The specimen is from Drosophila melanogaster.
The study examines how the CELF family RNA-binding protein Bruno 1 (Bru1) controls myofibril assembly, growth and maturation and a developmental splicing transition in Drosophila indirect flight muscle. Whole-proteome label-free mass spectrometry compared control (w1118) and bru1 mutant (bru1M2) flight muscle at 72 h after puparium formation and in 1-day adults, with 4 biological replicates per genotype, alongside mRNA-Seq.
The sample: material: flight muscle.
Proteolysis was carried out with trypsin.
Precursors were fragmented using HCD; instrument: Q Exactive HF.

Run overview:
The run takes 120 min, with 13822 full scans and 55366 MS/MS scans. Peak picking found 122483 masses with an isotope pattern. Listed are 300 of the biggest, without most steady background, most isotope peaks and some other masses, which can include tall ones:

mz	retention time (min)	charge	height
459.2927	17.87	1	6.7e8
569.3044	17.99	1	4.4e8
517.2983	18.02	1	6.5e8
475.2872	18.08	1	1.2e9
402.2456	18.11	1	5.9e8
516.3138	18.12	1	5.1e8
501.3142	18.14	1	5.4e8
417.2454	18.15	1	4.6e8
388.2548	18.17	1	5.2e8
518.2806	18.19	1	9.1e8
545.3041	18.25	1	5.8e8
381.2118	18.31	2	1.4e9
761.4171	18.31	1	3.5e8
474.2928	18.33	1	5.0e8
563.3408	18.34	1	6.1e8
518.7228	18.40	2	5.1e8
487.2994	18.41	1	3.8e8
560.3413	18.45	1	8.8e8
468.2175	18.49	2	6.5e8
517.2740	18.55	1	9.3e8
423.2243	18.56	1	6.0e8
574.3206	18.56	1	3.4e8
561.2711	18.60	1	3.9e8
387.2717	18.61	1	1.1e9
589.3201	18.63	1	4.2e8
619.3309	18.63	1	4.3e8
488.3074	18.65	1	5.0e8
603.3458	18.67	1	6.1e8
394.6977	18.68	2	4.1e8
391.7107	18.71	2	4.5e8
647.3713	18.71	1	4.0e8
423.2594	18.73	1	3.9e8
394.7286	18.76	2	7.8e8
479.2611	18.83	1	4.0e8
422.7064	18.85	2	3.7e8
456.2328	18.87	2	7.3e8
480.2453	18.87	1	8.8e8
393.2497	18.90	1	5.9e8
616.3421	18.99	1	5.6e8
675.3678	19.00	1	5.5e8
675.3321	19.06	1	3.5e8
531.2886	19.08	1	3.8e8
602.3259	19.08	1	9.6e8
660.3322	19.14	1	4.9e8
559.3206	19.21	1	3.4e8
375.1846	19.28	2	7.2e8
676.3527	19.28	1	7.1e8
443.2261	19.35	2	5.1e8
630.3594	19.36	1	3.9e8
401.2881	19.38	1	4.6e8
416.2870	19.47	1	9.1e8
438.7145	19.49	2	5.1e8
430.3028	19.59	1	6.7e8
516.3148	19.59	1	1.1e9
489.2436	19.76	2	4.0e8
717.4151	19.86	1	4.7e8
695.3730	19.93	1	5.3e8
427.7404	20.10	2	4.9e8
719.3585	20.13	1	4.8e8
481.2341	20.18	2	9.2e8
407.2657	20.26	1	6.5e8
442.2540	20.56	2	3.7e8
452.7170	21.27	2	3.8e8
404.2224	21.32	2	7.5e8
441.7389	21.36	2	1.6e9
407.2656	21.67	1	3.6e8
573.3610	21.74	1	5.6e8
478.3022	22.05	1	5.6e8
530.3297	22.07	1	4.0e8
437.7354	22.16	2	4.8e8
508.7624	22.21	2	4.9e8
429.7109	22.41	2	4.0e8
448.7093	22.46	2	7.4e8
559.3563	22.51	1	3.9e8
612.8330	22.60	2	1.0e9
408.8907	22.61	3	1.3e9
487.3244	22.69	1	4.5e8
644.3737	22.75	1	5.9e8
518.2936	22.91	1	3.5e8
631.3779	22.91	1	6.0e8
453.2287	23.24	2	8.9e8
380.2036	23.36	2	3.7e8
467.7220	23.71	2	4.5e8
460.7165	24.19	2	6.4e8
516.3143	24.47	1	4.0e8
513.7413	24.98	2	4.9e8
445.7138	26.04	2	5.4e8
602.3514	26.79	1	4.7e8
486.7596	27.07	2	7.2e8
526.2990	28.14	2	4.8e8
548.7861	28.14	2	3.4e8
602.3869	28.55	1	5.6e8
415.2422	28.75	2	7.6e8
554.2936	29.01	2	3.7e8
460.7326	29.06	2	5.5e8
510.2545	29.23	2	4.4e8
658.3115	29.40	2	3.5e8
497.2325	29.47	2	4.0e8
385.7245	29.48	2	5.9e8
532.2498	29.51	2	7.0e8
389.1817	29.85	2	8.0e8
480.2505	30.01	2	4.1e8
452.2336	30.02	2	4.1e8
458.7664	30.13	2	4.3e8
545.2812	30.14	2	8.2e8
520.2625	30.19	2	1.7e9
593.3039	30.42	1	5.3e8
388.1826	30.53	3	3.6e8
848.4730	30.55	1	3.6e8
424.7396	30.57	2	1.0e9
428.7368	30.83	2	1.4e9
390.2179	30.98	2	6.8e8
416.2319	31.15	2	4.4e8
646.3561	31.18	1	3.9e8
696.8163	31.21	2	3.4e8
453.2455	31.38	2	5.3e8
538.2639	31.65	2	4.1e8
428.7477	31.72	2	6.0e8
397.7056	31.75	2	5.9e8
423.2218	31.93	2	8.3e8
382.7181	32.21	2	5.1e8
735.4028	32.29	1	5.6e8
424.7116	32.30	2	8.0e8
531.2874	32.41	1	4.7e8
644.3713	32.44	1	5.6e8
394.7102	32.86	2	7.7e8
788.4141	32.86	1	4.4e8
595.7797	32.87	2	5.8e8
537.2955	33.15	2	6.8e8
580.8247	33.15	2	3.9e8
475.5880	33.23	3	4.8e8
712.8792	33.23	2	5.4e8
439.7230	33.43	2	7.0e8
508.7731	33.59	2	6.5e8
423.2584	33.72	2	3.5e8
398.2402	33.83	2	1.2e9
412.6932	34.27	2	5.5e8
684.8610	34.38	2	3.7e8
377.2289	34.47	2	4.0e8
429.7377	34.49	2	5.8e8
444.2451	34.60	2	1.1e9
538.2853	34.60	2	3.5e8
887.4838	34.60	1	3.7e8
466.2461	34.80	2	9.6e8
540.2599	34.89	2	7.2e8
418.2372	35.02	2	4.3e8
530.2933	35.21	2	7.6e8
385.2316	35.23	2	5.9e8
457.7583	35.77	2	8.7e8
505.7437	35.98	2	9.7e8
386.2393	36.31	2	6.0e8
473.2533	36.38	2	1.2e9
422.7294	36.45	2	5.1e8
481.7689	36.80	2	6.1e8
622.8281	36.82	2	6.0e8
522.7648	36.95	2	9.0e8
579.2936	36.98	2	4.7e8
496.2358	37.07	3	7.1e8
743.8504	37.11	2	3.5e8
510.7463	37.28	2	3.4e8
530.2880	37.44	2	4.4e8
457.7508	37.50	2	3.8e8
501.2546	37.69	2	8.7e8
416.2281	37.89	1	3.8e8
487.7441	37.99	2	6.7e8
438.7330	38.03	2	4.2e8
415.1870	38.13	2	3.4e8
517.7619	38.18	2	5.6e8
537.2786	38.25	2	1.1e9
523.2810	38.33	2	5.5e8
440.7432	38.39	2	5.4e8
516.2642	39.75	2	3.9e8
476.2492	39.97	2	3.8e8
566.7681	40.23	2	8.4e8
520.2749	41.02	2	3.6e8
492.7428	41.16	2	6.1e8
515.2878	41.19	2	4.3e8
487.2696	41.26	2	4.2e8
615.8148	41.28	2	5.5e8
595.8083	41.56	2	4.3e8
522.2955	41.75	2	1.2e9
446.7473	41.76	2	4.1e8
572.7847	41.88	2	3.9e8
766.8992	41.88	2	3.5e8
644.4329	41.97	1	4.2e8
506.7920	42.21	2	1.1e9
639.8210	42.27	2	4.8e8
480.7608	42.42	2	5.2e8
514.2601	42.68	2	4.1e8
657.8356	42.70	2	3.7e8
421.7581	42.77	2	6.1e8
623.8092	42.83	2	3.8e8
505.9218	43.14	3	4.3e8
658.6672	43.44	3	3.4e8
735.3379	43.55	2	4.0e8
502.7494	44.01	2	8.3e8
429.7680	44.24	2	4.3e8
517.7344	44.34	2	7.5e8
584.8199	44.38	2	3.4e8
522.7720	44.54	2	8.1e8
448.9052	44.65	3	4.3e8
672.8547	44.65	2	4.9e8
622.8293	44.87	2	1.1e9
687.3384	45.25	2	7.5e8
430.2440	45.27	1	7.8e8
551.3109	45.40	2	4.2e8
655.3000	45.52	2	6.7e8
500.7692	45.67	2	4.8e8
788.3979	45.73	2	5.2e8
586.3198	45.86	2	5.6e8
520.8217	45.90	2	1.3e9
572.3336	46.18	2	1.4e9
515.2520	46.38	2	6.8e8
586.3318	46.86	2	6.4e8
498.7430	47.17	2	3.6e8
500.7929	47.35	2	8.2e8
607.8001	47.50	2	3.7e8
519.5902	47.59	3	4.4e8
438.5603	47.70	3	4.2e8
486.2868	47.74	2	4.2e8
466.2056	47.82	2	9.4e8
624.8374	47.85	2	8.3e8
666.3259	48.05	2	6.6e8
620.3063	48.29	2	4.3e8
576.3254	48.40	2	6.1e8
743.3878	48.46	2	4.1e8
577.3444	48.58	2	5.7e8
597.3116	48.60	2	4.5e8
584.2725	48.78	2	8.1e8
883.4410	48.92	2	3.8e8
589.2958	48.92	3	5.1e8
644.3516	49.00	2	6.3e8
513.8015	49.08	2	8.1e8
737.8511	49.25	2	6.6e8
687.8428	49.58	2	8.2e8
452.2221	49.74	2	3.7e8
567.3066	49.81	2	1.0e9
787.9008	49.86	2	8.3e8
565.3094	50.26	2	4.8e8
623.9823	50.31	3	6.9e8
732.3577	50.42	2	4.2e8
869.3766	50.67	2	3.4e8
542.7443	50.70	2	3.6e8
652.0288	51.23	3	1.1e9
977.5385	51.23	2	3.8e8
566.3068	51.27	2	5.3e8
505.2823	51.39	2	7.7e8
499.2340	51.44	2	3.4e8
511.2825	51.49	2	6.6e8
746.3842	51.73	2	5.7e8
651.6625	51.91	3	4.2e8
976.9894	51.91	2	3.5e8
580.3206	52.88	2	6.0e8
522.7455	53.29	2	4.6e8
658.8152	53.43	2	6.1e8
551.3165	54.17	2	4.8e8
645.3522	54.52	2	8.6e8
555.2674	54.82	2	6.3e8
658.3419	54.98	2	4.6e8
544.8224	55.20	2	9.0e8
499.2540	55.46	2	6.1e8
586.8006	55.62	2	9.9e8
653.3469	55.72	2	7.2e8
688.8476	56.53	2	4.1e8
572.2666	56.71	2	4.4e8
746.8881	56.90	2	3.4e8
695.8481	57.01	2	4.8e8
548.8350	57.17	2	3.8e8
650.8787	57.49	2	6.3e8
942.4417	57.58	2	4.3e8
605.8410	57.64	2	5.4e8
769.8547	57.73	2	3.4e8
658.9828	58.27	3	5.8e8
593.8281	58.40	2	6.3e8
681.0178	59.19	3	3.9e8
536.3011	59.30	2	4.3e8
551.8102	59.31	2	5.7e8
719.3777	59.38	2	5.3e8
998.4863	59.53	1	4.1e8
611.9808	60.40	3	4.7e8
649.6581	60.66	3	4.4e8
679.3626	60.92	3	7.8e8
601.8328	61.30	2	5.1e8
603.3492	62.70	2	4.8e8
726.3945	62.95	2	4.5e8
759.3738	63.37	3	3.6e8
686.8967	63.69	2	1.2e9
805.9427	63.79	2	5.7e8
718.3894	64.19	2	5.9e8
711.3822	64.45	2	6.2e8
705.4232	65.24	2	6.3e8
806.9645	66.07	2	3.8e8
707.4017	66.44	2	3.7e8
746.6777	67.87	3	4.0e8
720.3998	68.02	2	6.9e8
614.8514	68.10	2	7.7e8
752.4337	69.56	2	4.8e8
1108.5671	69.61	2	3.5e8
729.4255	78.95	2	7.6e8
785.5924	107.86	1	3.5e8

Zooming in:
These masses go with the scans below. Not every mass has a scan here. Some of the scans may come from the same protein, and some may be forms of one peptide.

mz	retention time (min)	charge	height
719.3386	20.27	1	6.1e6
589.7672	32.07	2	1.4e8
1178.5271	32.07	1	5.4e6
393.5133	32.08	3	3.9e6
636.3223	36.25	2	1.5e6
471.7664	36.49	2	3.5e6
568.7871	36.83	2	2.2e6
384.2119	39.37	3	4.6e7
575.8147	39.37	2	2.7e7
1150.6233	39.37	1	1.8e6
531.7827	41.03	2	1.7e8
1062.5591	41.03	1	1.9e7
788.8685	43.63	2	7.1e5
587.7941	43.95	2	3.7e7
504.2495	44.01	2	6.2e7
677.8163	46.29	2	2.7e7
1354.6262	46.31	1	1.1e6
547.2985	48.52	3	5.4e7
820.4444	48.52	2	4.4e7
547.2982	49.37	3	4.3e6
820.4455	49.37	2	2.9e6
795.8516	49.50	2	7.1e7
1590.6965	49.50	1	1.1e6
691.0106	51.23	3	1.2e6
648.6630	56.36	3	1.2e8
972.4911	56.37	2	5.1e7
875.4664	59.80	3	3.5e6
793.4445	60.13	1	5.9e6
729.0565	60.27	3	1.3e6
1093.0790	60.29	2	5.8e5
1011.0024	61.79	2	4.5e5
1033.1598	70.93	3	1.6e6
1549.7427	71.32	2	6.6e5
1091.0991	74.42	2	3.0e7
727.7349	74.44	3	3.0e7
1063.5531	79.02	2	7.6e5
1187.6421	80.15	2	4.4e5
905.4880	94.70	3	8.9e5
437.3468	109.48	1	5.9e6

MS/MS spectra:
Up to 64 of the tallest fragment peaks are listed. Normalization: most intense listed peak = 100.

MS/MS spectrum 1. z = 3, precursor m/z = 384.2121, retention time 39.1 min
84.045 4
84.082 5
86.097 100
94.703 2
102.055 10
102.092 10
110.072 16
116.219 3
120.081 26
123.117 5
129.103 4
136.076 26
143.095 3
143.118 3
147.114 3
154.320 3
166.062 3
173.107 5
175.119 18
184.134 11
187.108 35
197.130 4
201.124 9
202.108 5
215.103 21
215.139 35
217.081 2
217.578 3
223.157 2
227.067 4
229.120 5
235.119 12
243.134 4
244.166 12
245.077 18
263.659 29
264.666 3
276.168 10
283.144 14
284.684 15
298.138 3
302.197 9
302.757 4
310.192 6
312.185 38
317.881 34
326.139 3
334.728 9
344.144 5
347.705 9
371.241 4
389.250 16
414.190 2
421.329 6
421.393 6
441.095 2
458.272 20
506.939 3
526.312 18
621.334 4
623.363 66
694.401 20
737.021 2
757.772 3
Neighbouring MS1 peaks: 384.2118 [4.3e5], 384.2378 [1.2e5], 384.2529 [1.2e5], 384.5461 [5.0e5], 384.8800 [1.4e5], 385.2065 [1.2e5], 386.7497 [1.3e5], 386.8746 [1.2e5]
Identified fragments: y1 +R at 175.119, y2 +T at 276.168, y3 +L at 389.250, y4 +H at 526.312, y4++ at 263.659, y5 +P at 623.363, y5++ at 312.185, y6 +A at 694.401, y6++ at 347.705, b2 +LE at 243.134, y3-H2O at 371.241, a2 at 215.139, int. DV-CO at 187.108, int. DV at 215.103, int. ED-CO at 217.081, int. ED-H2O at 227.067, int. PH at 235.119, int. ED at 245.077, int. EDV at 344.144, immonium E-H2O at 84.045, immonium L/I at 86.097, immonium E at 102.055, immonium H at 110.072
Candidate sequences:
1. LEDVAPHLTR (99%)

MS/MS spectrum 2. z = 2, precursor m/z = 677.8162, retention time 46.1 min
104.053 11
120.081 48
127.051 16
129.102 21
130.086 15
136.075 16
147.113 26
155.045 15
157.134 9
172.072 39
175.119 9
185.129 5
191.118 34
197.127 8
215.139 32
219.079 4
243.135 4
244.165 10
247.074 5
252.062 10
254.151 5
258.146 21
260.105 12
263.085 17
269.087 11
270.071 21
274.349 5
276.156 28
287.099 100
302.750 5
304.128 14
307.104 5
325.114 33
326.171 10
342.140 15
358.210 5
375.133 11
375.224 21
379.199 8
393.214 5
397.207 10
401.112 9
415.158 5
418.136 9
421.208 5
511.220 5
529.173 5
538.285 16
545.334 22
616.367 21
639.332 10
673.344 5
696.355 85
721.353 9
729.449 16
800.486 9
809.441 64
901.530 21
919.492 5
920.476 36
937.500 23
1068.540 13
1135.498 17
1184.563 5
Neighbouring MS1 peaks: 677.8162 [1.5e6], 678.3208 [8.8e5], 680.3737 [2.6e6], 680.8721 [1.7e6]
Identified fragments: y1 +K at 147.113, y2 +E at 276.156, y3 +V at 375.224, y4 +Y at 538.285, y5 +T at 639.332, y6 +G at 696.355, y7 +I at 809.441, y8 +Q at 937.500, y9 +M at 1068.540, b2 +GN at 172.072, b3 +D at 287.099, b4 +M at 418.136, y1-H2O at 129.102, y1-NH3 at 130.086, y2-H2O at 258.146, y8-H2O at 919.492, y8-NH3 at 920.476, b2-NH3 at 155.045, b3-H2O at 269.087, b3-NH3 at 270.071, b4-NH3 at 401.112, b5-NH3 at 529.173, int. DM-CO at 219.079, int. DM at 247.074, int. MQ at 260.105, int. DMQ at 375.133, int. GTYV at 421.208, immonium M at 104.053, immonium Y at 136.075
Candidate sequences:
1. GNDMQIGTYVEK (99%)

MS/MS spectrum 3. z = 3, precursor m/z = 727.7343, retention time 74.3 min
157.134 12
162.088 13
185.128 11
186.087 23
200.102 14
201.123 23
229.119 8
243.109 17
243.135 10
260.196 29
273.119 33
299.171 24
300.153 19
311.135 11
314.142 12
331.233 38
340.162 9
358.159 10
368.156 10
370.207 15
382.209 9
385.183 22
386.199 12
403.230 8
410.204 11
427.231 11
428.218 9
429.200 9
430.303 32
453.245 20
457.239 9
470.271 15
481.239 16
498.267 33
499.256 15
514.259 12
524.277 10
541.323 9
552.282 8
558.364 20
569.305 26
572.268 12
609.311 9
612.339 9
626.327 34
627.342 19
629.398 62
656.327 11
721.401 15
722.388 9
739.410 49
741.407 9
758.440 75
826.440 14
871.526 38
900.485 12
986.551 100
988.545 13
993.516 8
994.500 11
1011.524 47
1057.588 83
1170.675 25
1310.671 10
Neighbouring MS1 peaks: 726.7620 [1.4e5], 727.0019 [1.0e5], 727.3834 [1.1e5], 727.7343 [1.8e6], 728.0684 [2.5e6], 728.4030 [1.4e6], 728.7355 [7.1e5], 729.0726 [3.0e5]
Identified fragments: y2 +LK at 260.196, y3 +A at 331.233, y4 +V at 430.303, y5 +Q at 558.364, y6 +A at 629.398, y7 +E at 758.440, y8 +L at 871.526, y9 +D at 986.551, y10 +A at 1057.588, y11 +L at 1170.675, b3 +AAG at 200.102, b5 +GQ at 385.183, b6 +I at 498.267, b7 +A at 569.305, b8 +G at 626.327, b9 +I at 739.410, b10 +S at 826.440, b12 +GQ at 1011.524, b15 +LAD at 1310.671, y7-NH3 at 741.407, b5-NH3 at 368.156, b6-NH3 at 481.239, b7-NH3 at 552.282, b9-H2O at 721.401, b9-NH3 at 722.388, b12-H2O at 993.516, b12-NH3 at 994.500, a6 at 470.271, int. IA-CO at 157.134, int. IA at 185.128, int. GQ at 186.087, int. IS at 201.123, int. DL at 229.119, int. GGQ at 243.109, int. LE at 243.135, int. SGQ at 273.119, int. GQI at 299.171, int. LAD at 300.153, int. DLE at 358.159, int. GQIA at 370.207, int. ADLE at 429.200
Candidate sequences:
1. AAGGQIAGISGQLADLEAQVALK (99%)

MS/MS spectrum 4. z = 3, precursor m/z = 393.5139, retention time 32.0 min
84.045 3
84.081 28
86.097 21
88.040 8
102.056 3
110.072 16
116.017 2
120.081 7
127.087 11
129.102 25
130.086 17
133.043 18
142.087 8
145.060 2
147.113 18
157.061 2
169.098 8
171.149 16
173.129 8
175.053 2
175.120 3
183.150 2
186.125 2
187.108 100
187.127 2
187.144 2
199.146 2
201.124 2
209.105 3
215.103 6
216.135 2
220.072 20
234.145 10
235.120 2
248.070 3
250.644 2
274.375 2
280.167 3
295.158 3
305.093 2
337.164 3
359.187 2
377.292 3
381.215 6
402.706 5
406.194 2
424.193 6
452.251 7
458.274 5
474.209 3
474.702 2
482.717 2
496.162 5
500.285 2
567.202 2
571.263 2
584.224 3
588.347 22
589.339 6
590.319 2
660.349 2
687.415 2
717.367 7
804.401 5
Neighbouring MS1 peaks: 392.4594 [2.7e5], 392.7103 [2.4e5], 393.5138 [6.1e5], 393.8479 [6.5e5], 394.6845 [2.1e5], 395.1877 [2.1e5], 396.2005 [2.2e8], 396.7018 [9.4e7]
Identified fragments: y1 +K at 147.113, y2 +S at 234.145, y3 +F at 381.215, y4 +A at 452.251, y5++ +H at 295.158, y6 +A at 660.349, y7 +G at 717.367, y7++ at 359.187, y8 +S at 804.401, y8++ at 402.706, y9++ +C[Carbamidomethyl] at 482.717, b2 +DV at 215.103, y1-H2O at 129.102, y1-NH3 at 130.086, y2-H2O at 216.135, y9-NH3++ at 474.209, a1 at 88.040, a2 at 187.108, int. SG at 145.060, int. AH at 209.105, int. C[Carbamidomethyl]S at 248.070, int. C[Carbamidomethyl]SG at 305.093, int. GAHA at 337.164, immonium K-NH3 at 84.081, immonium H at 110.072, immonium F at 120.081, immonium C(cam) at 133.043
Candidate sequences:
1. DVC[Carbamidomethyl]SGAHAFSK (99%)

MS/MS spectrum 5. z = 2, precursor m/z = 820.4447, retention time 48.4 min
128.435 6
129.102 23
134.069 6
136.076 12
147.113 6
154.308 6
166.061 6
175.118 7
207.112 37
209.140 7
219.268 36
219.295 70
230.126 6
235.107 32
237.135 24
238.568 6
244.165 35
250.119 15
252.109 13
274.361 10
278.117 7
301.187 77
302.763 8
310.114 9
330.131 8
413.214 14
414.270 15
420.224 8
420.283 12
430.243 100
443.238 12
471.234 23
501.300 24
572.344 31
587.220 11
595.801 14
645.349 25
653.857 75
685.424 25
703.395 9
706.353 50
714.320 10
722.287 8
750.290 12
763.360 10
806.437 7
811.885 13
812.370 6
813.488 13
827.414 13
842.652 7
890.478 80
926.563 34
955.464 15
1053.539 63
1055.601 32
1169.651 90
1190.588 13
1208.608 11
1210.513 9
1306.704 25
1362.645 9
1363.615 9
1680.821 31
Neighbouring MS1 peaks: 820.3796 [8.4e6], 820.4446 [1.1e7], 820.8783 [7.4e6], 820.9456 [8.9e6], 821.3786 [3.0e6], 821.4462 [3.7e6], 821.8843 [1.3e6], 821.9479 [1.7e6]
Identified fragments: y1 +K at 147.113, y2 +P at 244.165, y3 +G at 301.187, y4 +I at 414.270, y5 +S at 501.300, y6 +A at 572.344, y7 +I at 685.424, y8 +Q at 813.488, y9 +L at 926.563, y10 +E at 1055.601, y11 +N at 1169.651, y12 +H at 1306.704, y12++ at 653.857, y13++ +V at 703.395, b2 +AY at 235.107, b4 +VH at 471.234, b6 +NE at 714.320, b7 +L at 827.414, b8 +Q at 955.464, y1-H2O at 129.102, y12-NH3++ at 645.349, b11-H2O at 1208.608, a2 at 207.112, a4 at 443.238, int. VH-CO at 209.140, int. VH at 237.135, int. HN at 252.109, immonium Y at 136.076
Candidate sequences:
1. AYVHNELQIASIGPK (99%)
Another precursor seems to contribute: NYGDHYAIFEPGTR [z=2] - y1 at 175.118, y4 at 430.243, b5 at 587.220, y6 at 706.353, y8 at 890.478, y9 at 1053.539, y10 at 1190.588, b10 at 1210.513, y12 at 1362.645

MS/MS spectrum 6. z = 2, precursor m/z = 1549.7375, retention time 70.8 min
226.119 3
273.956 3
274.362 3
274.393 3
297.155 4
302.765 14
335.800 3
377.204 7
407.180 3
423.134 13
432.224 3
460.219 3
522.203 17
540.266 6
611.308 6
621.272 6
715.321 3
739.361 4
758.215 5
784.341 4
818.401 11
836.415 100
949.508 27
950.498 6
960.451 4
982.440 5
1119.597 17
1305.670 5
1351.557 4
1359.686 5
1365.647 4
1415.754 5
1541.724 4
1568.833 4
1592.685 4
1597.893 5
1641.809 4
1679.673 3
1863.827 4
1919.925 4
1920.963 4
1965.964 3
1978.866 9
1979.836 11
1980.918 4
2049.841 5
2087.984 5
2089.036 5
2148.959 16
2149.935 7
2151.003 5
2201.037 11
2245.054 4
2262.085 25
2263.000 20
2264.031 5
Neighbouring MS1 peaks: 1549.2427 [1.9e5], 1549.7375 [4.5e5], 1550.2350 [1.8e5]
Identified fragments: y3 +TEK at 377.204, y4 +Y at 540.266, y5 +A at 611.308, y7 +GA at 739.361, y8 +P at 836.415, y9 +L at 949.508, y11 +AV at 1119.597, y13 +AD at 1305.670, y20 at 1919.925, y23 +GSH at 2201.037, b3 +DC[Carbamidomethyl]F at 423.134, b4 +V at 522.203, b5 +V at 621.272, b6 +Y at 784.341, b15 at 1592.685, b18 +SIA at 1863.827, b19 +D at 1978.866, b21 +AV at 2148.959, b22 +L at 2262.085, y8-H2O at 818.401, b22-NH3 at 2245.054, int. PGA at 226.119, int. PGAA at 297.155, int. PGAAY at 460.219
Candidate sequences:
1. DC[Carbamidomethyl]FVVYIGSHGDNGASIADAVLPGAAYTEK selected as M+1 (99%)

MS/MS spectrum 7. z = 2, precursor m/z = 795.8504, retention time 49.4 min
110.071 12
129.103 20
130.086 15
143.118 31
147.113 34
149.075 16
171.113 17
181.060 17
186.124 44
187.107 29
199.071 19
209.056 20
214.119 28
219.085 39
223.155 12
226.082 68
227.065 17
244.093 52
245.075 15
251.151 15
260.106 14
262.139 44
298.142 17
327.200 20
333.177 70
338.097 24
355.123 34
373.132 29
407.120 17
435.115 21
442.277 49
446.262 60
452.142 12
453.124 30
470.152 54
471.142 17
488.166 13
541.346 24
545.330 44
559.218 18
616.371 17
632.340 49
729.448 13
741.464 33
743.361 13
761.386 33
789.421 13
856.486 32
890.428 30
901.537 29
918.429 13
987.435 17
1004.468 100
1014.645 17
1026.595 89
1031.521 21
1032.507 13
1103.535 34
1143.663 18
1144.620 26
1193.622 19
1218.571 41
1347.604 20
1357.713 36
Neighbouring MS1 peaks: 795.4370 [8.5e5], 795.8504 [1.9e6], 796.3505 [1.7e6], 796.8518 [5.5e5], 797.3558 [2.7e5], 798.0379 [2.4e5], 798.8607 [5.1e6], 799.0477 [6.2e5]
Identified fragments: y1 +K at 147.113, y2 +D at 262.139, y3 +A at 333.177, y4 +L at 446.262, y5 +W at 632.340, y6 +E at 761.386, y7 +E at 890.428, y8 +N at 1004.468, y9 +V at 1103.535, y10 +D at 1218.571, y11 +E at 1347.604, b2 +EN at 244.093, b3 +E at 373.132, b4 +D at 488.166, y1-H2O at 129.103, y1-NH3 at 130.086, y8-NH3 at 987.435, b2-H2O at 226.082, b2-NH3 at 227.065, b3-H2O at 355.123, b4-H2O at 470.152, int. VN-CO at 186.124, int. VN at 214.119, int. ED at 245.075, int. NEEW at 559.218
Candidate sequences:
1. ENEDVNEEWLADK (99%)

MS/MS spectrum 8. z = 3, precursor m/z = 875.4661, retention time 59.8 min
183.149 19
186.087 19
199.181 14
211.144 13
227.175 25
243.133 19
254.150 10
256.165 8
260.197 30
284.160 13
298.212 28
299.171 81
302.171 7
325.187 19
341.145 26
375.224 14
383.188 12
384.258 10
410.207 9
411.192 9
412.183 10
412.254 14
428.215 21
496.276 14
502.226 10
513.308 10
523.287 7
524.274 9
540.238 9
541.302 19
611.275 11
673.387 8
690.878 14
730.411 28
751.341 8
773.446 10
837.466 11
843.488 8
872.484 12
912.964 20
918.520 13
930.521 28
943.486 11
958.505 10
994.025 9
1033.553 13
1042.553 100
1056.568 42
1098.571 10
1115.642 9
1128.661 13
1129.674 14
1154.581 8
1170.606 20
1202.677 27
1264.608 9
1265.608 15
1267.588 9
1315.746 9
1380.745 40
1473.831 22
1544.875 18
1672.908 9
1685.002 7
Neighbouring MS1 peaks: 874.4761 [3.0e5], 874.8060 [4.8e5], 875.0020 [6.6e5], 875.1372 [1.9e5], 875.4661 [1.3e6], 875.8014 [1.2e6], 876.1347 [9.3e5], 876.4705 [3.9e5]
Identified fragments: y2 +IK at 260.197, y3 +D at 375.224, y7 at 673.387, y8 +G at 730.411, y9 +I at 843.488, y10 +S at 930.521, y11 +K[Carbamidomethyl] at 1115.642, y12 +S at 1202.677, y13 +I at 1315.746, y15 +GT at 1473.831, y16 +A at 1544.875, y18 +GA at 1672.908, y19++ +A at 872.484, y21++ +GD at 958.505, y22++ +A at 994.025, y23++ +P at 1042.553, b3 +LGQ at 299.171, b4 +L at 412.254, b5 +E at 541.302, y23-H2O++ at 1033.553, y24-NH3++ at 1098.571, b5-H2O at 523.287, b5-NH3 at 524.274, a4 at 384.258, int. GQ at 186.087, int. LE at 243.133, int. TIS-H2O at 284.160, int. TIS at 302.171, int. PAGD at 341.145, int. PAGDA at 412.183, int. GQLE at 428.215
Candidate sequences:
1. LGQLEPAGDAGAAGTISK[Carbamidomethyl]SIGGGAIDIK (90%)

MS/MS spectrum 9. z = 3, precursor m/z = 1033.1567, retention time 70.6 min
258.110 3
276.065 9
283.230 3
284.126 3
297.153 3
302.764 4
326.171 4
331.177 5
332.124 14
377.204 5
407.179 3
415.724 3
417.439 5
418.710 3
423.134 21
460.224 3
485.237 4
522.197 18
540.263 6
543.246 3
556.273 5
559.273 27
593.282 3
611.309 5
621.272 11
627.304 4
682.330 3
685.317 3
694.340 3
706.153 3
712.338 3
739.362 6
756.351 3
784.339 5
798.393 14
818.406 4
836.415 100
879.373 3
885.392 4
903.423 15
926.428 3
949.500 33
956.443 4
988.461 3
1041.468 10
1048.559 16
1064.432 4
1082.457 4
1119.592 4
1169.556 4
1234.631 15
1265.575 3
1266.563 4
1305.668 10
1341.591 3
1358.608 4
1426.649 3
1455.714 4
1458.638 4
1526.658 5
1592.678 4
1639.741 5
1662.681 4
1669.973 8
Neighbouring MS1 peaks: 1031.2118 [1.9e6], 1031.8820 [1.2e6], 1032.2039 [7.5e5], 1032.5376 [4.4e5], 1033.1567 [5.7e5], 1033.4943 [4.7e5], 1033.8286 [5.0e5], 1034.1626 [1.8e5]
Identified fragments: y3 +TEK at 377.204, y4 +Y at 540.263, y5 +A at 611.309, y6 +A at 682.330, y7 +G at 739.362, y8 +P at 836.415, y8++ at 418.710, y9 +L at 949.500, y10 +V at 1048.559, y11 +A at 1119.592, y12 +D at 1234.631, y13 +A at 1305.668, b2 +DC[Carbamidomethyl] at 276.065, b3 +F at 423.134, b4 +V at 522.197, b5 +V at 621.272, b6 +Y at 784.339, b9 +IGS at 1041.468, b15 at 1592.678, y5-H2O at 593.282, y5-H2O++ at 297.153, y8-H2O at 818.406, b16-NH3 at 1662.681, int. ADA at 258.110
Candidate sequences:
1. DC[Carbamidomethyl]FVVYIGSHGDNGASIADAVLPGAAYTEK (99%)

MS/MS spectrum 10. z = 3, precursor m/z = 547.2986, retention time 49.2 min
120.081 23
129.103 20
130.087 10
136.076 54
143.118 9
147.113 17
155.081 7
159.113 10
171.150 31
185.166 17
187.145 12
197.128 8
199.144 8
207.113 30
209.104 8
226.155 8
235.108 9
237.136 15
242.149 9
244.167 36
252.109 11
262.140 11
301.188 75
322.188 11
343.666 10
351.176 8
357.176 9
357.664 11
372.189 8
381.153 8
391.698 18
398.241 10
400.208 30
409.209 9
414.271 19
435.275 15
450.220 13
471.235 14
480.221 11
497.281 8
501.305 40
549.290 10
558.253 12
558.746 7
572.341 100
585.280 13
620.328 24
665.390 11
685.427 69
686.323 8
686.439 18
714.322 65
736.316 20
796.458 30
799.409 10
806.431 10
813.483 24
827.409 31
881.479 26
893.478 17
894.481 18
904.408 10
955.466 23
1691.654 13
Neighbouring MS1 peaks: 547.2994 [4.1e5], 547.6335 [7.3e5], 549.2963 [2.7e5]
Same neutral mass as scan 5, at another charge. The peaks in common include scan 5's y1, y2, y3, y4, y5, y6, y7 and y8.
Identified fragments: y1 +K at 147.113, y2 +P at 244.167, y3 +G at 301.188, y4 +I at 414.271, y5 +S at 501.305, y6 +A at 572.341, y7 +I at 685.427, y8 +Q at 813.483, b2 +AY at 235.108, b4 +VH at 471.235, b5 +N at 585.280, b6 +E at 714.322, b6++ at 357.664, b7 +L at 827.409, b8 +Q at 955.466, y1-H2O at 129.103, y1-NH3 at 130.087, y2-H2O at 226.155, y5-H2O++ at 242.149, y8-NH3 at 796.458, y8-H2O++ at 398.241, a2 at 207.113, a6 at 686.323, a7 at 799.409, int. GP at 155.081, int. VH at 237.136, int. HN at 252.109, int. VHN at 351.176, int. NEL at 357.176, int. HNE at 381.153, int. VHNE at 480.221, immonium Y at 136.076
Candidate sequences:
1. AYVHNELQIASIGPK (99%)

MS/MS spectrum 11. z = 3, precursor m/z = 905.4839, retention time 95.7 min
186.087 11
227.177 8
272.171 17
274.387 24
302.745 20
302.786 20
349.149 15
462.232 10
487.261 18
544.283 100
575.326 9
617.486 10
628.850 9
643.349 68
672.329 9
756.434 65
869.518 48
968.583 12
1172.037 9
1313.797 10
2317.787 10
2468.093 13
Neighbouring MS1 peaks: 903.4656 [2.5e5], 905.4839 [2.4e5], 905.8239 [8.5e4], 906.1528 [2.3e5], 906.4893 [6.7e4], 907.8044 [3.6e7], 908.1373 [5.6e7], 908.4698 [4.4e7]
Identified fragments: y2 +PR at 272.171, y4 +TN at 487.261, y5 +G at 544.283, y6 +V at 643.349, y7 +L at 756.434, y8 +L at 869.518, y9 +V at 968.583, b2 +AN at 186.087, b3 +Y at 349.149, b4 +L at 462.232, b6-NH3 at 672.329
Candidate sequences:
1. ANYLLNSTIAGLEEADAVLLVGTNPR (90%)

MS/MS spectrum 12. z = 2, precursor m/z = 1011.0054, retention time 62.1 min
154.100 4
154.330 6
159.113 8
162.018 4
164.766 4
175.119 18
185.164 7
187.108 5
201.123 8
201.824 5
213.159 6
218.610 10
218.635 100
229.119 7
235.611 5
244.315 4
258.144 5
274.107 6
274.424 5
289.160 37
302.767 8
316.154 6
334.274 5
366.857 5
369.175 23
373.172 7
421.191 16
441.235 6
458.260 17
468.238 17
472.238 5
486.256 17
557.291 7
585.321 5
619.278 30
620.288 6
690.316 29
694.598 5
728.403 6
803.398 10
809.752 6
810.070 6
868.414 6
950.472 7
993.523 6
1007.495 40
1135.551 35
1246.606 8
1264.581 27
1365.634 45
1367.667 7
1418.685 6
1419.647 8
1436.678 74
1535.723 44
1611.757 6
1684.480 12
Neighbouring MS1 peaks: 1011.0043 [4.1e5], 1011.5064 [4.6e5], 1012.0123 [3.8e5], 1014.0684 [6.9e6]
Identified fragments: y1 +R at 175.119, y2 +N at 289.160, y6 at 619.278, y7 +A at 690.316, y8 +I at 803.398, y9 +F at 950.472, y10 +G at 1007.495, y11 +Q at 1135.551, y12 +E at 1264.581, y13 +T at 1365.634, y14 +A at 1436.678, y15 +V at 1535.723, b3 +LGS at 258.144, b5 +EV at 486.256, b6 +V at 585.321, y14-NH3 at 1419.647, b4-H2O at 369.175, b5-H2O at 468.238, a5 at 458.260, int. EV-CO at 201.123, int. EV at 229.119, int. GSEV at 373.172
Candidate sequences:
1. LGSEVVATEQGFIAGGTDNR (99%)

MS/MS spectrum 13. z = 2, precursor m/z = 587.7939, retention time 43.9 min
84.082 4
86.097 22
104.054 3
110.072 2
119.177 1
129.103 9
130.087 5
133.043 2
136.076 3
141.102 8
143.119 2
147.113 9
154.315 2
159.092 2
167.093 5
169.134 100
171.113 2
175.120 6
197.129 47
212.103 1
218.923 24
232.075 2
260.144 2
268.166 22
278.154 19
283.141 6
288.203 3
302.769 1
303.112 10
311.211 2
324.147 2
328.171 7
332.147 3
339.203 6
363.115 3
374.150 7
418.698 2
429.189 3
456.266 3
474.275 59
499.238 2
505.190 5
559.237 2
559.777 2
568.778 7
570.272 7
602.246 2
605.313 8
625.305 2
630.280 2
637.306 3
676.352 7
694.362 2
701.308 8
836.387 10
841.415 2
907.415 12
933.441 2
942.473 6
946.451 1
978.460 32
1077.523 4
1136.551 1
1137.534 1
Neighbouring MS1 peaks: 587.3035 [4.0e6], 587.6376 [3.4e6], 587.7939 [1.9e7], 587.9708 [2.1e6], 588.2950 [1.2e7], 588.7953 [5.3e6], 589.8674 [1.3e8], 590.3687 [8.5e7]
Identified fragments: y1 +K at 147.113, y2 +M at 278.154, y4 +PV at 474.275, y5 +M at 605.313, y6 +A at 676.352, y7 +C[Carbamidomethyl] at 836.387, y7++ at 418.698, y8 +A at 907.415, y9 +A at 978.460, y10 +V at 1077.523, b2 +PV at 197.129, b3 +A at 268.166, b4 +A at 339.203, b5 +C[Carbamidomethyl] at 499.238, b6 +A at 570.272, b7 +M at 701.308, y1-H2O at 129.103, y1-NH3 at 130.087, y2-H2O at 260.144, y4-H2O at 456.266, a2 at 169.134, int. VA-CO at 143.119, int. VA at 171.113, int. AC[Carbamidomethyl] at 232.075, int. AAC[Carbamidomethyl] at 303.112, int. MPV at 328.171, int. C[Carbamidomethyl]AM at 363.115, int. AAC[Carbamidomethyl]A at 374.150, immonium K-NH3 at 84.082, immonium M at 104.054, immonium C(cam) at 133.043
Candidate sequences:
1. PVAAC[Carbamidomethyl]AMPVMK (99%)

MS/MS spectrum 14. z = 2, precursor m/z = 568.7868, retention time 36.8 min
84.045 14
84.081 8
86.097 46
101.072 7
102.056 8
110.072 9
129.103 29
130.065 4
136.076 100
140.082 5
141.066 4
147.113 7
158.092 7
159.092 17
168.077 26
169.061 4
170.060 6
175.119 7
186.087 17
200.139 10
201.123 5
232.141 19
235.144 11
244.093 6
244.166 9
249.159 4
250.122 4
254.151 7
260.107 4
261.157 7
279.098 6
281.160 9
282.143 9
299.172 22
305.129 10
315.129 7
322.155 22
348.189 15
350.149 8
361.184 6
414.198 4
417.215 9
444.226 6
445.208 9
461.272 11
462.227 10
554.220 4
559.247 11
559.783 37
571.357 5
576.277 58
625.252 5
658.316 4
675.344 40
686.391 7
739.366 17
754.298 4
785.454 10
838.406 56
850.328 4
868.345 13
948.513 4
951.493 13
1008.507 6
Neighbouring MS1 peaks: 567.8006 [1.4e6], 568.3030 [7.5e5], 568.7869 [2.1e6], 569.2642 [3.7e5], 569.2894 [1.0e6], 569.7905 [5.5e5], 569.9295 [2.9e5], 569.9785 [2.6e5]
Identified fragments: y1 +R at 175.119, y2 +G at 232.141, y3 +E at 361.184, y5 +NT at 576.277, y7 +YV at 838.406, y8 +I at 951.493, y9 +G at 1008.507, b2 +QG at 186.087, b3 +I at 299.172, b6 +YVN at 675.344, y5-NH3 at 559.247, b2-H2O at 168.077, b2-NH3 at 169.061, b3-H2O at 281.160, b3-NH3 at 282.143, b4-H2O at 444.226, b4-NH3 at 445.208, b6-NH3 at 658.316, a1 at 101.072, a2 at 158.092, p-H2O++ at 559.783, immonium E-H2O at 84.045, immonium L/I at 86.097, immonium E at 102.056, immonium Y at 136.076
Candidate sequences:
1. QGIYVNTEGR (99%)

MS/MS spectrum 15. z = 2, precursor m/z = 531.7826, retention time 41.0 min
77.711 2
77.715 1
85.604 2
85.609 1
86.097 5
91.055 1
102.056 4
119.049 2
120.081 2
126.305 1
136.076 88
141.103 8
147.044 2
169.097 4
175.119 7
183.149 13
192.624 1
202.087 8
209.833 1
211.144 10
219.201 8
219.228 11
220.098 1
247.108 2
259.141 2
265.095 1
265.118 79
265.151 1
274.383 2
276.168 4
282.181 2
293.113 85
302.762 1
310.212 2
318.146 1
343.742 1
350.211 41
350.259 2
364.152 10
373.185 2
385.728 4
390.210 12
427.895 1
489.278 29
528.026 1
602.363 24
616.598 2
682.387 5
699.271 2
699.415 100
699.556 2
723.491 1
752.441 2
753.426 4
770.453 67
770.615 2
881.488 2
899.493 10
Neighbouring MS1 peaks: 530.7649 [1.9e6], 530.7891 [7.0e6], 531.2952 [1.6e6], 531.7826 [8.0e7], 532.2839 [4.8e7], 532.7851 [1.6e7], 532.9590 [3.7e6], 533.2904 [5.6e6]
Identified fragments: y1 +R at 175.119, y2 +T at 276.168, y3 +N at 390.210, y4 +V at 489.278, y5 +L at 602.363, y6 +P at 699.415, y6++ at 350.211, y7 +A at 770.453, y7++ at 385.728, y8 +E at 899.493, b2 +YE at 293.113, b3 +A at 364.152, y2-NH3 at 259.141, y3-NH3 at 373.185, y6-NH3 at 682.387, y7-H2O at 752.441, y7-NH3 at 753.426, y8-H2O at 881.488, a2 at 265.118, int. AP-CO at 141.103, int. AP at 169.097, int. PL-CO at 183.149, int. PL at 211.144, int. APL at 282.181, int. PLV at 310.212, immonium L/I at 86.097, immonium E at 102.056, immonium Y at 136.076
Candidate sequences:
1. YEAPLVNTR (99%)

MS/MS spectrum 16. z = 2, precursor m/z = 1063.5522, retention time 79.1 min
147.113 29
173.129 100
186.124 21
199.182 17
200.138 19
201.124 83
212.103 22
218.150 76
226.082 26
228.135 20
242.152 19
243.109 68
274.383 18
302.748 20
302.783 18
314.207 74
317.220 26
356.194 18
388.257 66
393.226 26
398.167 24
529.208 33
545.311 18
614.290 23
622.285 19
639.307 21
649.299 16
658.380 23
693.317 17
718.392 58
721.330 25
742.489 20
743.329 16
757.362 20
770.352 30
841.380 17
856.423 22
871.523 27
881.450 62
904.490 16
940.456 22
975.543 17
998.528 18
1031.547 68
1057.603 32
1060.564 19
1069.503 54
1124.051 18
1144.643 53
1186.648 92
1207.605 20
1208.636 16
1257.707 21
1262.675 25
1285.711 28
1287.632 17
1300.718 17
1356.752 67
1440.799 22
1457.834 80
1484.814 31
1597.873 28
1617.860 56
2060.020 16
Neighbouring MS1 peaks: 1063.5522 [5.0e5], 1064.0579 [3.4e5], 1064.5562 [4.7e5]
Identified fragments: y1 +K at 147.113, y2 +A at 218.150, y3 +V at 317.220, y4 +A at 388.257, y8 at 742.489, y9 +E at 871.523, y10 +W at 1057.603, y11 +E at 1186.648, y12 +V at 1285.711, y13 +A at 1356.752, y14 +Q at 1484.814, y15 +L at 1597.873, b5 at 529.208, b7 +LQ at 770.352, b8 +A at 841.380, b9 +V at 940.456, b10 +E at 1069.503, y2-H2O at 200.138, y2-NH3 at 201.124, int. GAL at 242.152, int. PNGE at 398.167, int. PNGELQ at 639.307
Candidate sequences:
1. MPNGELQAVEWEGALIAVAK (99%)

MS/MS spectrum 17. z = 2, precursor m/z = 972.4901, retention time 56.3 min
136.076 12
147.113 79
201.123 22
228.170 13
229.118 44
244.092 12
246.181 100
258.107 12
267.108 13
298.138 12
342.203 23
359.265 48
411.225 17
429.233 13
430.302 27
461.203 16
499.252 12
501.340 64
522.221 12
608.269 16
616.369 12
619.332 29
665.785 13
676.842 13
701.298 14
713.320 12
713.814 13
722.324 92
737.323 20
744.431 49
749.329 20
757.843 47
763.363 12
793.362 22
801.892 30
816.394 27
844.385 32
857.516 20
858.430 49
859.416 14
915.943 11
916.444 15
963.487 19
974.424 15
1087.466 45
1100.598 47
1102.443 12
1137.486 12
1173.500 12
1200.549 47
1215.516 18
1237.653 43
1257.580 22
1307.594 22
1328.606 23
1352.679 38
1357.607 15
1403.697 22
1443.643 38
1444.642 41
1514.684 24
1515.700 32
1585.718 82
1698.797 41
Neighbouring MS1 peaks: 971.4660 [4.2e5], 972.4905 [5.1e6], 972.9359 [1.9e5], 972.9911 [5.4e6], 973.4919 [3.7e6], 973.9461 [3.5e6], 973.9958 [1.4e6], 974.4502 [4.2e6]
Identified fragments: y1 +K at 147.113, y2 +V at 246.181, y3 +L at 359.265, y4 +A at 430.302, y5 +A at 501.340, y6 +D at 616.369, y8 +GA at 744.431, y9 +L at 857.516, y11 +EN at 1100.598, y12 +H at 1237.653, y12++ at 619.332, y13 +D at 1352.679, y13++ at 676.842, y15++ +SY at 801.892, y16++ +L at 858.430, y17++ +D at 915.943, b2 +ID at 229.118, b3 +L at 342.203, b4 +S at 429.233, b7 +YDH at 844.385, b9 +EN at 1087.466, b10 +L at 1200.549, b11 +G at 1257.580, b12 +A at 1328.606, b13 +D at 1443.643, b13++ at 722.324, b14 +A at 1514.684, b14++ at 757.843, b15 +A at 1585.718, b15++ at 793.362, b16 +L at 1698.797, y2-H2O at 228.170, b4-H2O at 411.225, b13-H2O++ at 713.320, b13-NH3++ at 713.814, b14-NH3++ at 749.329, a2 at 201.123, a7 at 816.394, p-H2O++ at 963.487, int. EN at 244.092, int. ADA at 258.107, int. HE at 267.108, immonium Y at 136.076, y17++ iso1 at 916.444, b13 iso1 at 1444.642, b14 iso1 at 1515.700
Candidate sequences:
1. IDLSYDHENLGADAALVK (99%)

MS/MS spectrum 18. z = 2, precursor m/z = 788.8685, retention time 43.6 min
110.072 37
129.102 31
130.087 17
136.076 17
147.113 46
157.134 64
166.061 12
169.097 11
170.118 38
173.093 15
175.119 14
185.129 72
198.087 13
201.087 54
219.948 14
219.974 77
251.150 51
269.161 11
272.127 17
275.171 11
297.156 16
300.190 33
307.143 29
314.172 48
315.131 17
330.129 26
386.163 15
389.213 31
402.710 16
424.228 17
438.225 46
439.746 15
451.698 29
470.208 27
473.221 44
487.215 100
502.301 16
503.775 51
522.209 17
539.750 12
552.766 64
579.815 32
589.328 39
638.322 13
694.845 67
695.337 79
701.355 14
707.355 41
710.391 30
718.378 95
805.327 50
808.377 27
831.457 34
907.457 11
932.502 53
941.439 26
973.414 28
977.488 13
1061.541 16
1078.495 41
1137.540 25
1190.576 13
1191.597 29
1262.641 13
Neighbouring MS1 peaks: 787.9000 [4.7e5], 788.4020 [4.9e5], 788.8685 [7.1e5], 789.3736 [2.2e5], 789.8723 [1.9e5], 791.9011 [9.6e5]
Identified fragments: y1 +K at 147.113, y2 +C[Carbamidomethyl] at 307.143, y3 +Y at 470.208, y8 at 941.439, y9 +H at 1078.495, y9++ at 539.750, y10 +I at 1191.597, y11 +A at 1262.641, b4 at 315.131, b5 +A at 386.163, b8 +IHA at 707.355, b10 +TV at 907.457, y1-H2O at 129.102, y1-NH3 at 130.087, immonium H at 110.072, immonium Y at 136.076
Candidate sequences:
1. ADGAAIHATVAEYC[Carbamidomethyl]K (90%)
Another precursor seems to contribute: LAEAEETIESLNQK [z=2] - b2 at 185.129, y2 at 275.171, b3 at 314.172, y3 at 389.213, y4 at 502.301, y5 at 589.328, y7 at 831.457, y8 at 932.502, y9 at 1061.541

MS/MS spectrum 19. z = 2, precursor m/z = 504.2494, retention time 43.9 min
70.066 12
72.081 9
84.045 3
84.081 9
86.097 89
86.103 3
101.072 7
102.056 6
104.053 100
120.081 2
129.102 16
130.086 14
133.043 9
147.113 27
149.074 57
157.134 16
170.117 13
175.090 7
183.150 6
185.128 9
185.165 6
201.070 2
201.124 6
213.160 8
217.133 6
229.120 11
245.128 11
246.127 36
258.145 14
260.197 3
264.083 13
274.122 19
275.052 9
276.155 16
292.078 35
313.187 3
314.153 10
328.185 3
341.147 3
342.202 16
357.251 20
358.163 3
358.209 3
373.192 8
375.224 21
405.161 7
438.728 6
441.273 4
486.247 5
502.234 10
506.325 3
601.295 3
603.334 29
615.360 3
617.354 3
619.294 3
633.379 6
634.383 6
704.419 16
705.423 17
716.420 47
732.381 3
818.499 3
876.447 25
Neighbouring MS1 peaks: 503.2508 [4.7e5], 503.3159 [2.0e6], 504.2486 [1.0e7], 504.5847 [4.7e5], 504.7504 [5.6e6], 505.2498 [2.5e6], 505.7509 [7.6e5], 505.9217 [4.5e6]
Identified fragments: y1 +K at 147.113, y2 +E at 276.155, y3 +V at 375.224, y5 +VE at 603.334, y6 +L at 716.420, y7 +C[Carbamidomethyl] at 876.447, y7++ at 438.728, b2 +MC[Carbamidomethyl] at 292.078, b3 +L at 405.161, y1-H2O at 129.102, y1-NH3 at 130.086, y2-H2O at 258.145, a2 at 264.083, int. LV-CO at 185.165, int. VE-CO at 201.124, int. LV at 213.160, int. VE at 229.120, int. C[Carbamidomethyl]L-CO at 246.127, int. C[Carbamidomethyl]L at 274.122, int. VEV at 328.185, int. LVE at 342.202, int. EVE at 358.163, int. C[Carbamidomethyl]LV at 373.192, int. LVEV at 441.273, int. C[Carbamidomethyl]LVE at 502.234, immonium V at 72.081, immonium E-H2O at 84.045, immonium K-NH3 at 84.081, immonium L/I at 86.097, immonium E at 102.056, immonium M at 104.053, immonium C(cam) at 133.043
Candidate sequences:
1. MC[Carbamidomethyl]LVEVEK (99%)

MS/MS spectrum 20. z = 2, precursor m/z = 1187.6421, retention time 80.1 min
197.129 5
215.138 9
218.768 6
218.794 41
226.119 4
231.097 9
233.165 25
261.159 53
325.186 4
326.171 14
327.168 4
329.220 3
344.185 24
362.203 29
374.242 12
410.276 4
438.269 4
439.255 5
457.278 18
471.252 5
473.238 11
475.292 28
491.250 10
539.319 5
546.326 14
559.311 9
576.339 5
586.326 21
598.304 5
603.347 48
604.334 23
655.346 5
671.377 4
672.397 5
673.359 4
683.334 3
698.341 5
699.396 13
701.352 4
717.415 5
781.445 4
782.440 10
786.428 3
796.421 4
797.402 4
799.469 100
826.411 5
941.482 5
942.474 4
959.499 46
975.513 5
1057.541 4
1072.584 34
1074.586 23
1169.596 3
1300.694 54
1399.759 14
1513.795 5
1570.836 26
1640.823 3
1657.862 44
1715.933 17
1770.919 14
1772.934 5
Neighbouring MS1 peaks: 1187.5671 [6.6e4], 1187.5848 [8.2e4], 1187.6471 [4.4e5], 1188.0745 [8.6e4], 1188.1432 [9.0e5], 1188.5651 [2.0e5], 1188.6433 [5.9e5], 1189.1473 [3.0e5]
Identified fragments: y3 +TNK at 362.203, y5 +AL at 546.326, y6 +G at 603.347, y8 +PV at 799.469, y9 +C[Carbamidomethyl] at 959.499, y10 +L at 1072.584, y12 +ID at 1300.694, y13 +V at 1399.759, y14 +N at 1513.795, y15 +G at 1570.836, y16 +S at 1657.862, y17 +L at 1770.919, b2 +LF at 261.159, b3 +L at 374.242, b4 +T at 475.292, b5 +E at 604.334, b6 +L at 717.415, b9 +SGN at 975.513, b10 +V at 1074.586, y8-NH3 at 782.440, y9-H2O at 941.482, y9-NH3 at 942.474, y11-H2O at 1169.596, y16-NH3 at 1640.823, b4-H2O at 457.278, b5-H2O at 586.326, a2 at 233.165, a5 at 576.339, int. PV at 197.129, int. LT at 215.138, int. TE at 231.097, int. PVGA at 325.186, int. PVGAL at 438.269, int. FLTE at 491.250, int. PVGALT at 539.319
Candidate sequences:
1. LFLTELSGNVIDLC[Carbamidomethyl]PVGALTNK (99%)

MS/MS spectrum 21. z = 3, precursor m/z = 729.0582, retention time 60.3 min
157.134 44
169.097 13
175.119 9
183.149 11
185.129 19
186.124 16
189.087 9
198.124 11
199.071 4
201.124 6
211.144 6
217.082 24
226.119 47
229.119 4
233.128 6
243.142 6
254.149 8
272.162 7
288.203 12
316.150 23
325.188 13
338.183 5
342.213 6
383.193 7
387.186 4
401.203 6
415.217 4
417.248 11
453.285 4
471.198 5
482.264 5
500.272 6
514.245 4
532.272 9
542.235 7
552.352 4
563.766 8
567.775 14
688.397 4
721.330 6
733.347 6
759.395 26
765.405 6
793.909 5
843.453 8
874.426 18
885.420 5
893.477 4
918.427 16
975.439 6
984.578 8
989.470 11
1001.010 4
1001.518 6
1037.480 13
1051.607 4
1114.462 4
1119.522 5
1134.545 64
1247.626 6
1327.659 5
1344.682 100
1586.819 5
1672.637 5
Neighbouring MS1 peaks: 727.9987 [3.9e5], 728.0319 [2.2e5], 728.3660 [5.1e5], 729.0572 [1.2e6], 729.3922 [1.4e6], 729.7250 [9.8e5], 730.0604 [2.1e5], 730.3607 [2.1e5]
Identified fragments: y1 +R at 175.119, y2 +L at 288.203, y3 +E at 417.248, y4 +D at 532.272, y6 +NL at 759.395, y7 +D at 874.426, y8 +Y at 1037.480, y9 +P at 1134.545, y9++ at 567.775, y10 +L at 1247.626, y11 +P at 1344.682, y12++ +K[Carbamidomethyl] at 765.405, y13 +G at 1586.819, y13++ at 793.909, y14++ +V at 843.453, y17++ +SEV at 1001.010, b2 +AL at 185.129, b3 +S at 272.162, b4 +E at 401.203, b5 +V at 500.272, b10 at 1051.607, y11-NH3 at 1327.659, b3-H2O at 254.149, b4-H2O at 383.193, b5-H2O at 482.264, a2 at 157.134, int. PL-CO at 183.149, int. SE-CO at 189.087, int. SE-H2O at 199.071, int. LS at 201.124, int. PL at 211.144, int. SE at 217.082, int. EV at 229.119, int. SEV at 316.150, int. VGK[Carbamidomethyl] at 342.213, int. SEVV at 415.217, int. GK[Carbamidomethyl]PL at 453.285, y17++ iso1 at 1001.518
Candidate sequences:
1. ALSEVVGK[Carbamidomethyl]PLPYDNLDELR (90%)

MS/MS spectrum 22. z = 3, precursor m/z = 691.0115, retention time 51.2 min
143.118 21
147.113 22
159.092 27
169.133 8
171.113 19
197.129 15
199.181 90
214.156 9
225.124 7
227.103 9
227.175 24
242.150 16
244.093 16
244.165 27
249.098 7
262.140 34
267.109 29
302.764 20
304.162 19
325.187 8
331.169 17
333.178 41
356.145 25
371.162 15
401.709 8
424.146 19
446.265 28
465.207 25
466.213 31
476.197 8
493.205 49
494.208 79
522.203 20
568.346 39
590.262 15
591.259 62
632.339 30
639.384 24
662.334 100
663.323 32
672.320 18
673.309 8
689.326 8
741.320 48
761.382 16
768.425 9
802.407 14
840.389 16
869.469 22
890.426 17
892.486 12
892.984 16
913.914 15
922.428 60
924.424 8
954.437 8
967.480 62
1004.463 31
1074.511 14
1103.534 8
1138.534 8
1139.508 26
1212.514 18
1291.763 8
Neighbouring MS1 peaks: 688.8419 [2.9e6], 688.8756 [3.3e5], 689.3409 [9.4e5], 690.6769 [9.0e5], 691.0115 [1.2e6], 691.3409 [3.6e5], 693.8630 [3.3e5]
Identified fragments: y1 +K at 147.113, y2 +D at 262.140, y3 +A at 333.178, y4 +L at 446.265, y5 +W at 632.339, y6 +E at 761.382, y7 +E at 890.426, y8 +N at 1004.463, y9 +V at 1103.534, y15++ at 922.428, b2 +IL at 227.175, b8 at 967.480, y15-NH3++ at 913.914, a2 at 199.181, int. PRENED at 741.320, immonium W at 159.092
Candidate sequences:
1. ILPRENEDVNEEWLADK selected as M+1 (99%)

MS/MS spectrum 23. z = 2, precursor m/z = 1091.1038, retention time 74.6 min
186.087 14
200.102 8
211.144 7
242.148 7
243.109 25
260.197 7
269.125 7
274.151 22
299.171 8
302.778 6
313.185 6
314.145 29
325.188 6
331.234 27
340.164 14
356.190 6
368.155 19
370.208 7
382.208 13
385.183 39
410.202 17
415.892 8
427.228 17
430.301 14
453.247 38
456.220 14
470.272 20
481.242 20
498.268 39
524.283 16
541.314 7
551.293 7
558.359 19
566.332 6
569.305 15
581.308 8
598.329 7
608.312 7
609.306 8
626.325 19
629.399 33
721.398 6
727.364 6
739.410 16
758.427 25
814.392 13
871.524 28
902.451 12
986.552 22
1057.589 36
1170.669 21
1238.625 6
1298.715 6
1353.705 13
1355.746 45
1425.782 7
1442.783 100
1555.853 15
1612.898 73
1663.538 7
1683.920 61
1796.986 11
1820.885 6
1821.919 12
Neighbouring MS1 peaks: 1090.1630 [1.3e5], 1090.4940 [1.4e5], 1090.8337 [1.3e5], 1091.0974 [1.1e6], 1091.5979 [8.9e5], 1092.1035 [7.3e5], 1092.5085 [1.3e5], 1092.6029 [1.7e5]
Same neutral mass as scan 3, in a different charge state and at about the same time. Shared peaks include that scan's y4, y5, y6, y7, y8, y9, y10 and y11.
Identified fragments: y2 +LK at 260.197, y3 +A at 331.234, y4 +V at 430.301, y5 +Q at 558.359, y6 +A at 629.399, y7 +E at 758.427, y8 +L at 871.524, y9 +D at 986.552, y10 +A at 1057.589, y11 +L at 1170.669, y12 +Q at 1298.715, y13 +G at 1355.746, y14 +S at 1442.783, y15 +I at 1555.853, y16 +G at 1612.898, y17 +A at 1683.920, y18 +I at 1796.986, b3 +AAG at 200.102, b5 +GQ at 385.183, b6 +I at 498.268, b7 +A at 569.305, b8 +G at 626.325, b9 +I at 739.410, b5-NH3 at 368.155, b6-NH3 at 481.242, b7-H2O at 551.293, b8-H2O at 608.312, b8-NH3 at 609.306, b9-H2O at 721.398, a6 at 470.272, a8 at 598.329, int. GQ at 186.087, int. QI at 242.148, int. GGQ at 243.109, int. GQI at 299.171, int. QIA at 313.185, int. AGGQ at 314.145, int. GGQI at 356.190, int. GQIA at 370.208
Candidate sequences:
1. AAGGQIAGISGQLADLEAQVALK (99%)

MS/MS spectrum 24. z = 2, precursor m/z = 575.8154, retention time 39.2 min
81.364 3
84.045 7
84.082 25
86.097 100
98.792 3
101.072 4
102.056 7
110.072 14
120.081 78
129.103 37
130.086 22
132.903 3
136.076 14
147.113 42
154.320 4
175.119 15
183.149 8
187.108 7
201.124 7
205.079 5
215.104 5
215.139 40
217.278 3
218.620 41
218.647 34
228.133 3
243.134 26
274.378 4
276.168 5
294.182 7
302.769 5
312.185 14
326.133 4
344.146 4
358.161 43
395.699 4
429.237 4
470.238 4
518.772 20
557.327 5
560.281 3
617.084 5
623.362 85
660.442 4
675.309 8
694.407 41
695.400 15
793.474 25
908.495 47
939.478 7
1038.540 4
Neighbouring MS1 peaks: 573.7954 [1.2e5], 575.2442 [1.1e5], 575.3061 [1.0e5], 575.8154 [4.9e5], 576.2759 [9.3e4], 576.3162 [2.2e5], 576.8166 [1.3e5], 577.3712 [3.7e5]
Same neutral mass as scan 1, in a different charge state and at about the same time. Recurring here: that scan's b2, y1, y2, y5 and y5++.
Identified fragments: y1 +R at 175.119, y2 +T at 276.168, y5 +PHL at 623.362, y5++ at 312.185, y7 +VA at 793.474, y8 +D at 908.495, b2 +LE at 243.134, b3 +D at 358.161, a2 at 215.139, int. DV-CO at 187.108, int. DV at 215.104, int. EDV-H2O at 326.133, int. EDV at 344.146, immonium E-H2O at 84.045, immonium L/I at 86.097, immonium E at 102.056, immonium H at 110.072
Candidate sequences:
1. LEDVAPHLTR (99%)

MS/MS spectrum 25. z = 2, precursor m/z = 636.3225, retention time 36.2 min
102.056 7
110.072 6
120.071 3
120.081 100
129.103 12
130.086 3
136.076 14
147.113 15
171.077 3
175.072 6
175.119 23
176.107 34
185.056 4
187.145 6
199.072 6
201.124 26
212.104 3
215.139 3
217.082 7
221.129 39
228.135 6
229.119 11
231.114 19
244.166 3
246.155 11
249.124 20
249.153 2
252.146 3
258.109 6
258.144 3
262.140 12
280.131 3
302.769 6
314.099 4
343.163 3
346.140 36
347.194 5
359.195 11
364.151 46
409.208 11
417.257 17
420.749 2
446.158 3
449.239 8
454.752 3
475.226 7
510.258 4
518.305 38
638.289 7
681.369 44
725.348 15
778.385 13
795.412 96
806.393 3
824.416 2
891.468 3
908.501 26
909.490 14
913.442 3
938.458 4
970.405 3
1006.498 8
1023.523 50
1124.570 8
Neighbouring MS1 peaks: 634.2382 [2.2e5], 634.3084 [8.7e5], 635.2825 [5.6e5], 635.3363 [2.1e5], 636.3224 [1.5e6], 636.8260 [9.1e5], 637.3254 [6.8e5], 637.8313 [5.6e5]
Identified fragments: y1 +R at 175.119, y3 +GK[Carbamidomethyl] at 417.257, y4 +T at 518.305, y5 +Y at 681.369, y6 +N at 795.412, y7 +I at 908.501, y7++ at 454.752, y8 +D at 1023.523, y9 +T at 1124.570, b2 +FT at 249.124, b3 +D at 364.151, y6-NH3 at 778.385, y7-NH3 at 891.468, y8-NH3 at 1006.498, b2-H2O at 231.114, b3-H2O at 346.140, a2 at 221.129, int. TD-H2O at 199.072, int. DI-CO at 201.124, int. TD at 217.082, int. IN at 228.135, int. DI at 229.119, int. DIN at 343.163, immonium F at 120.081, immonium Y at 136.076
Candidate sequences:
1. FTDINYTGK[Carbamidomethyl]R (75%)

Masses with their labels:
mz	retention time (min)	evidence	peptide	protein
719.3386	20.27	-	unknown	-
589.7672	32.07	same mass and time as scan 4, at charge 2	DVC[Carbamidomethyl]SGAHAFSK	ND-75
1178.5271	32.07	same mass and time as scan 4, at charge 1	DVC[Carbamidomethyl]SGAHAFSK	ND-75
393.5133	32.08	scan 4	DVC[Carbamidomethyl]SGAHAFSK	ND-75
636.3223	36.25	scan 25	FTDINYTGK[Carbamidomethyl]R (uncertain)	ND-75, if the peptide is right
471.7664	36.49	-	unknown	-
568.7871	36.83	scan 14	QGIYVNTEGR	ND-75
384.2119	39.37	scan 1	LEDVAPHLTR	ND-75
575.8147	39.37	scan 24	LEDVAPHLTR	ND-75
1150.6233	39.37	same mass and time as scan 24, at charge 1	LEDVAPHLTR	ND-75
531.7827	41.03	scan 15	YEAPLVNTR	ND-75
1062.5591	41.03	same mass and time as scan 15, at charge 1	YEAPLVNTR	ND-75
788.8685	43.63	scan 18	ADGAAIHATVAEYC[Carbamidomethyl]K	ND-75
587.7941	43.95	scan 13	PVAAC[Carbamidomethyl]AMPVMK	ND-75
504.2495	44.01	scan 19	MC[Carbamidomethyl]LVEVEK	ND-75
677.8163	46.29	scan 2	GNDMQIGTYVEK	ND-75
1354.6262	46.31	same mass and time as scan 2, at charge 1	GNDMQIGTYVEK	ND-75
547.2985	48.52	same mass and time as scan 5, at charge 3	AYVHNELQIASIGPK	ND-75
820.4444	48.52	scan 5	AYVHNELQIASIGPK	ND-75
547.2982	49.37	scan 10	AYVHNELQIASIGPK	ND-75
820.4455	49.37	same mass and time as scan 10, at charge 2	AYVHNELQIASIGPK	ND-75
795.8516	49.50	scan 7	ENEDVNEEWLADK	ND-75
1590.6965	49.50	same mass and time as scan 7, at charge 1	ENEDVNEEWLADK	ND-75
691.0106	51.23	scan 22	ILPRENEDVNEEWLADK selected as M+1	ND-75
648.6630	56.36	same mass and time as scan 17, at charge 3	IDLSYDHENLGADAALVK	ND-75
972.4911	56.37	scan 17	IDLSYDHENLGADAALVK	ND-75
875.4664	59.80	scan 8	LGQLEPAGDAGAAGTISK[Carbamidomethyl]SIGGGAIDIK	ND-75
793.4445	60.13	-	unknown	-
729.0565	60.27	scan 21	ALSEVVGK[Carbamidomethyl]PLPYDNLDELR	ND-75
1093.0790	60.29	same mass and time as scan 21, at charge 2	ALSEVVGK[Carbamidomethyl]PLPYDNLDELR	ND-75
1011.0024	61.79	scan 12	LGSEVVATEQGFIAGGTDNR	ND-75
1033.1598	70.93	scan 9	DC[Carbamidomethyl]FVVYIGSHGDNGASIADAVLPGAAYTEK	ND-75
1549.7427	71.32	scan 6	DC[Carbamidomethyl]FVVYIGSHGDNGASIADAVLPGAAYTEK selected as M+1	ND-75
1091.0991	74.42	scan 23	AAGGQIAGISGQLADLEAQVALK	ND-75
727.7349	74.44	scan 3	AAGGQIAGISGQLADLEAQVALK	ND-75
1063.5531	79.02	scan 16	MPNGELQAVEWEGALIAVAK	ND-75
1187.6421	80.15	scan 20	LFLTELSGNVIDLC[Carbamidomethyl]PVGALTNK	ND-75
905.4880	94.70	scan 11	ANYLLNSTIAGLEEADAVLLVGTNPR	ND-75
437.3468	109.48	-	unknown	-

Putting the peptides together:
- Scans 1, 2, 3, 4, 5, 6, 7, 8, 9, 10, 11, 12, 13, 14, 15, 16, 17, 18, 19, 20, 21, 22, 23 and 24: 20 peptides of NADH-ubiquinone oxidoreductase 75 kDa subunit, mitochondrial (ND-75, Q94511). These scans cover residues 87-94, 98-108, 215-248, 287-303, 323-342, 346-368, 374-428, 432-475, 495-509, 569-608, 631-649 and 652-689 of its 731 residues. Scan 25 may belong here too.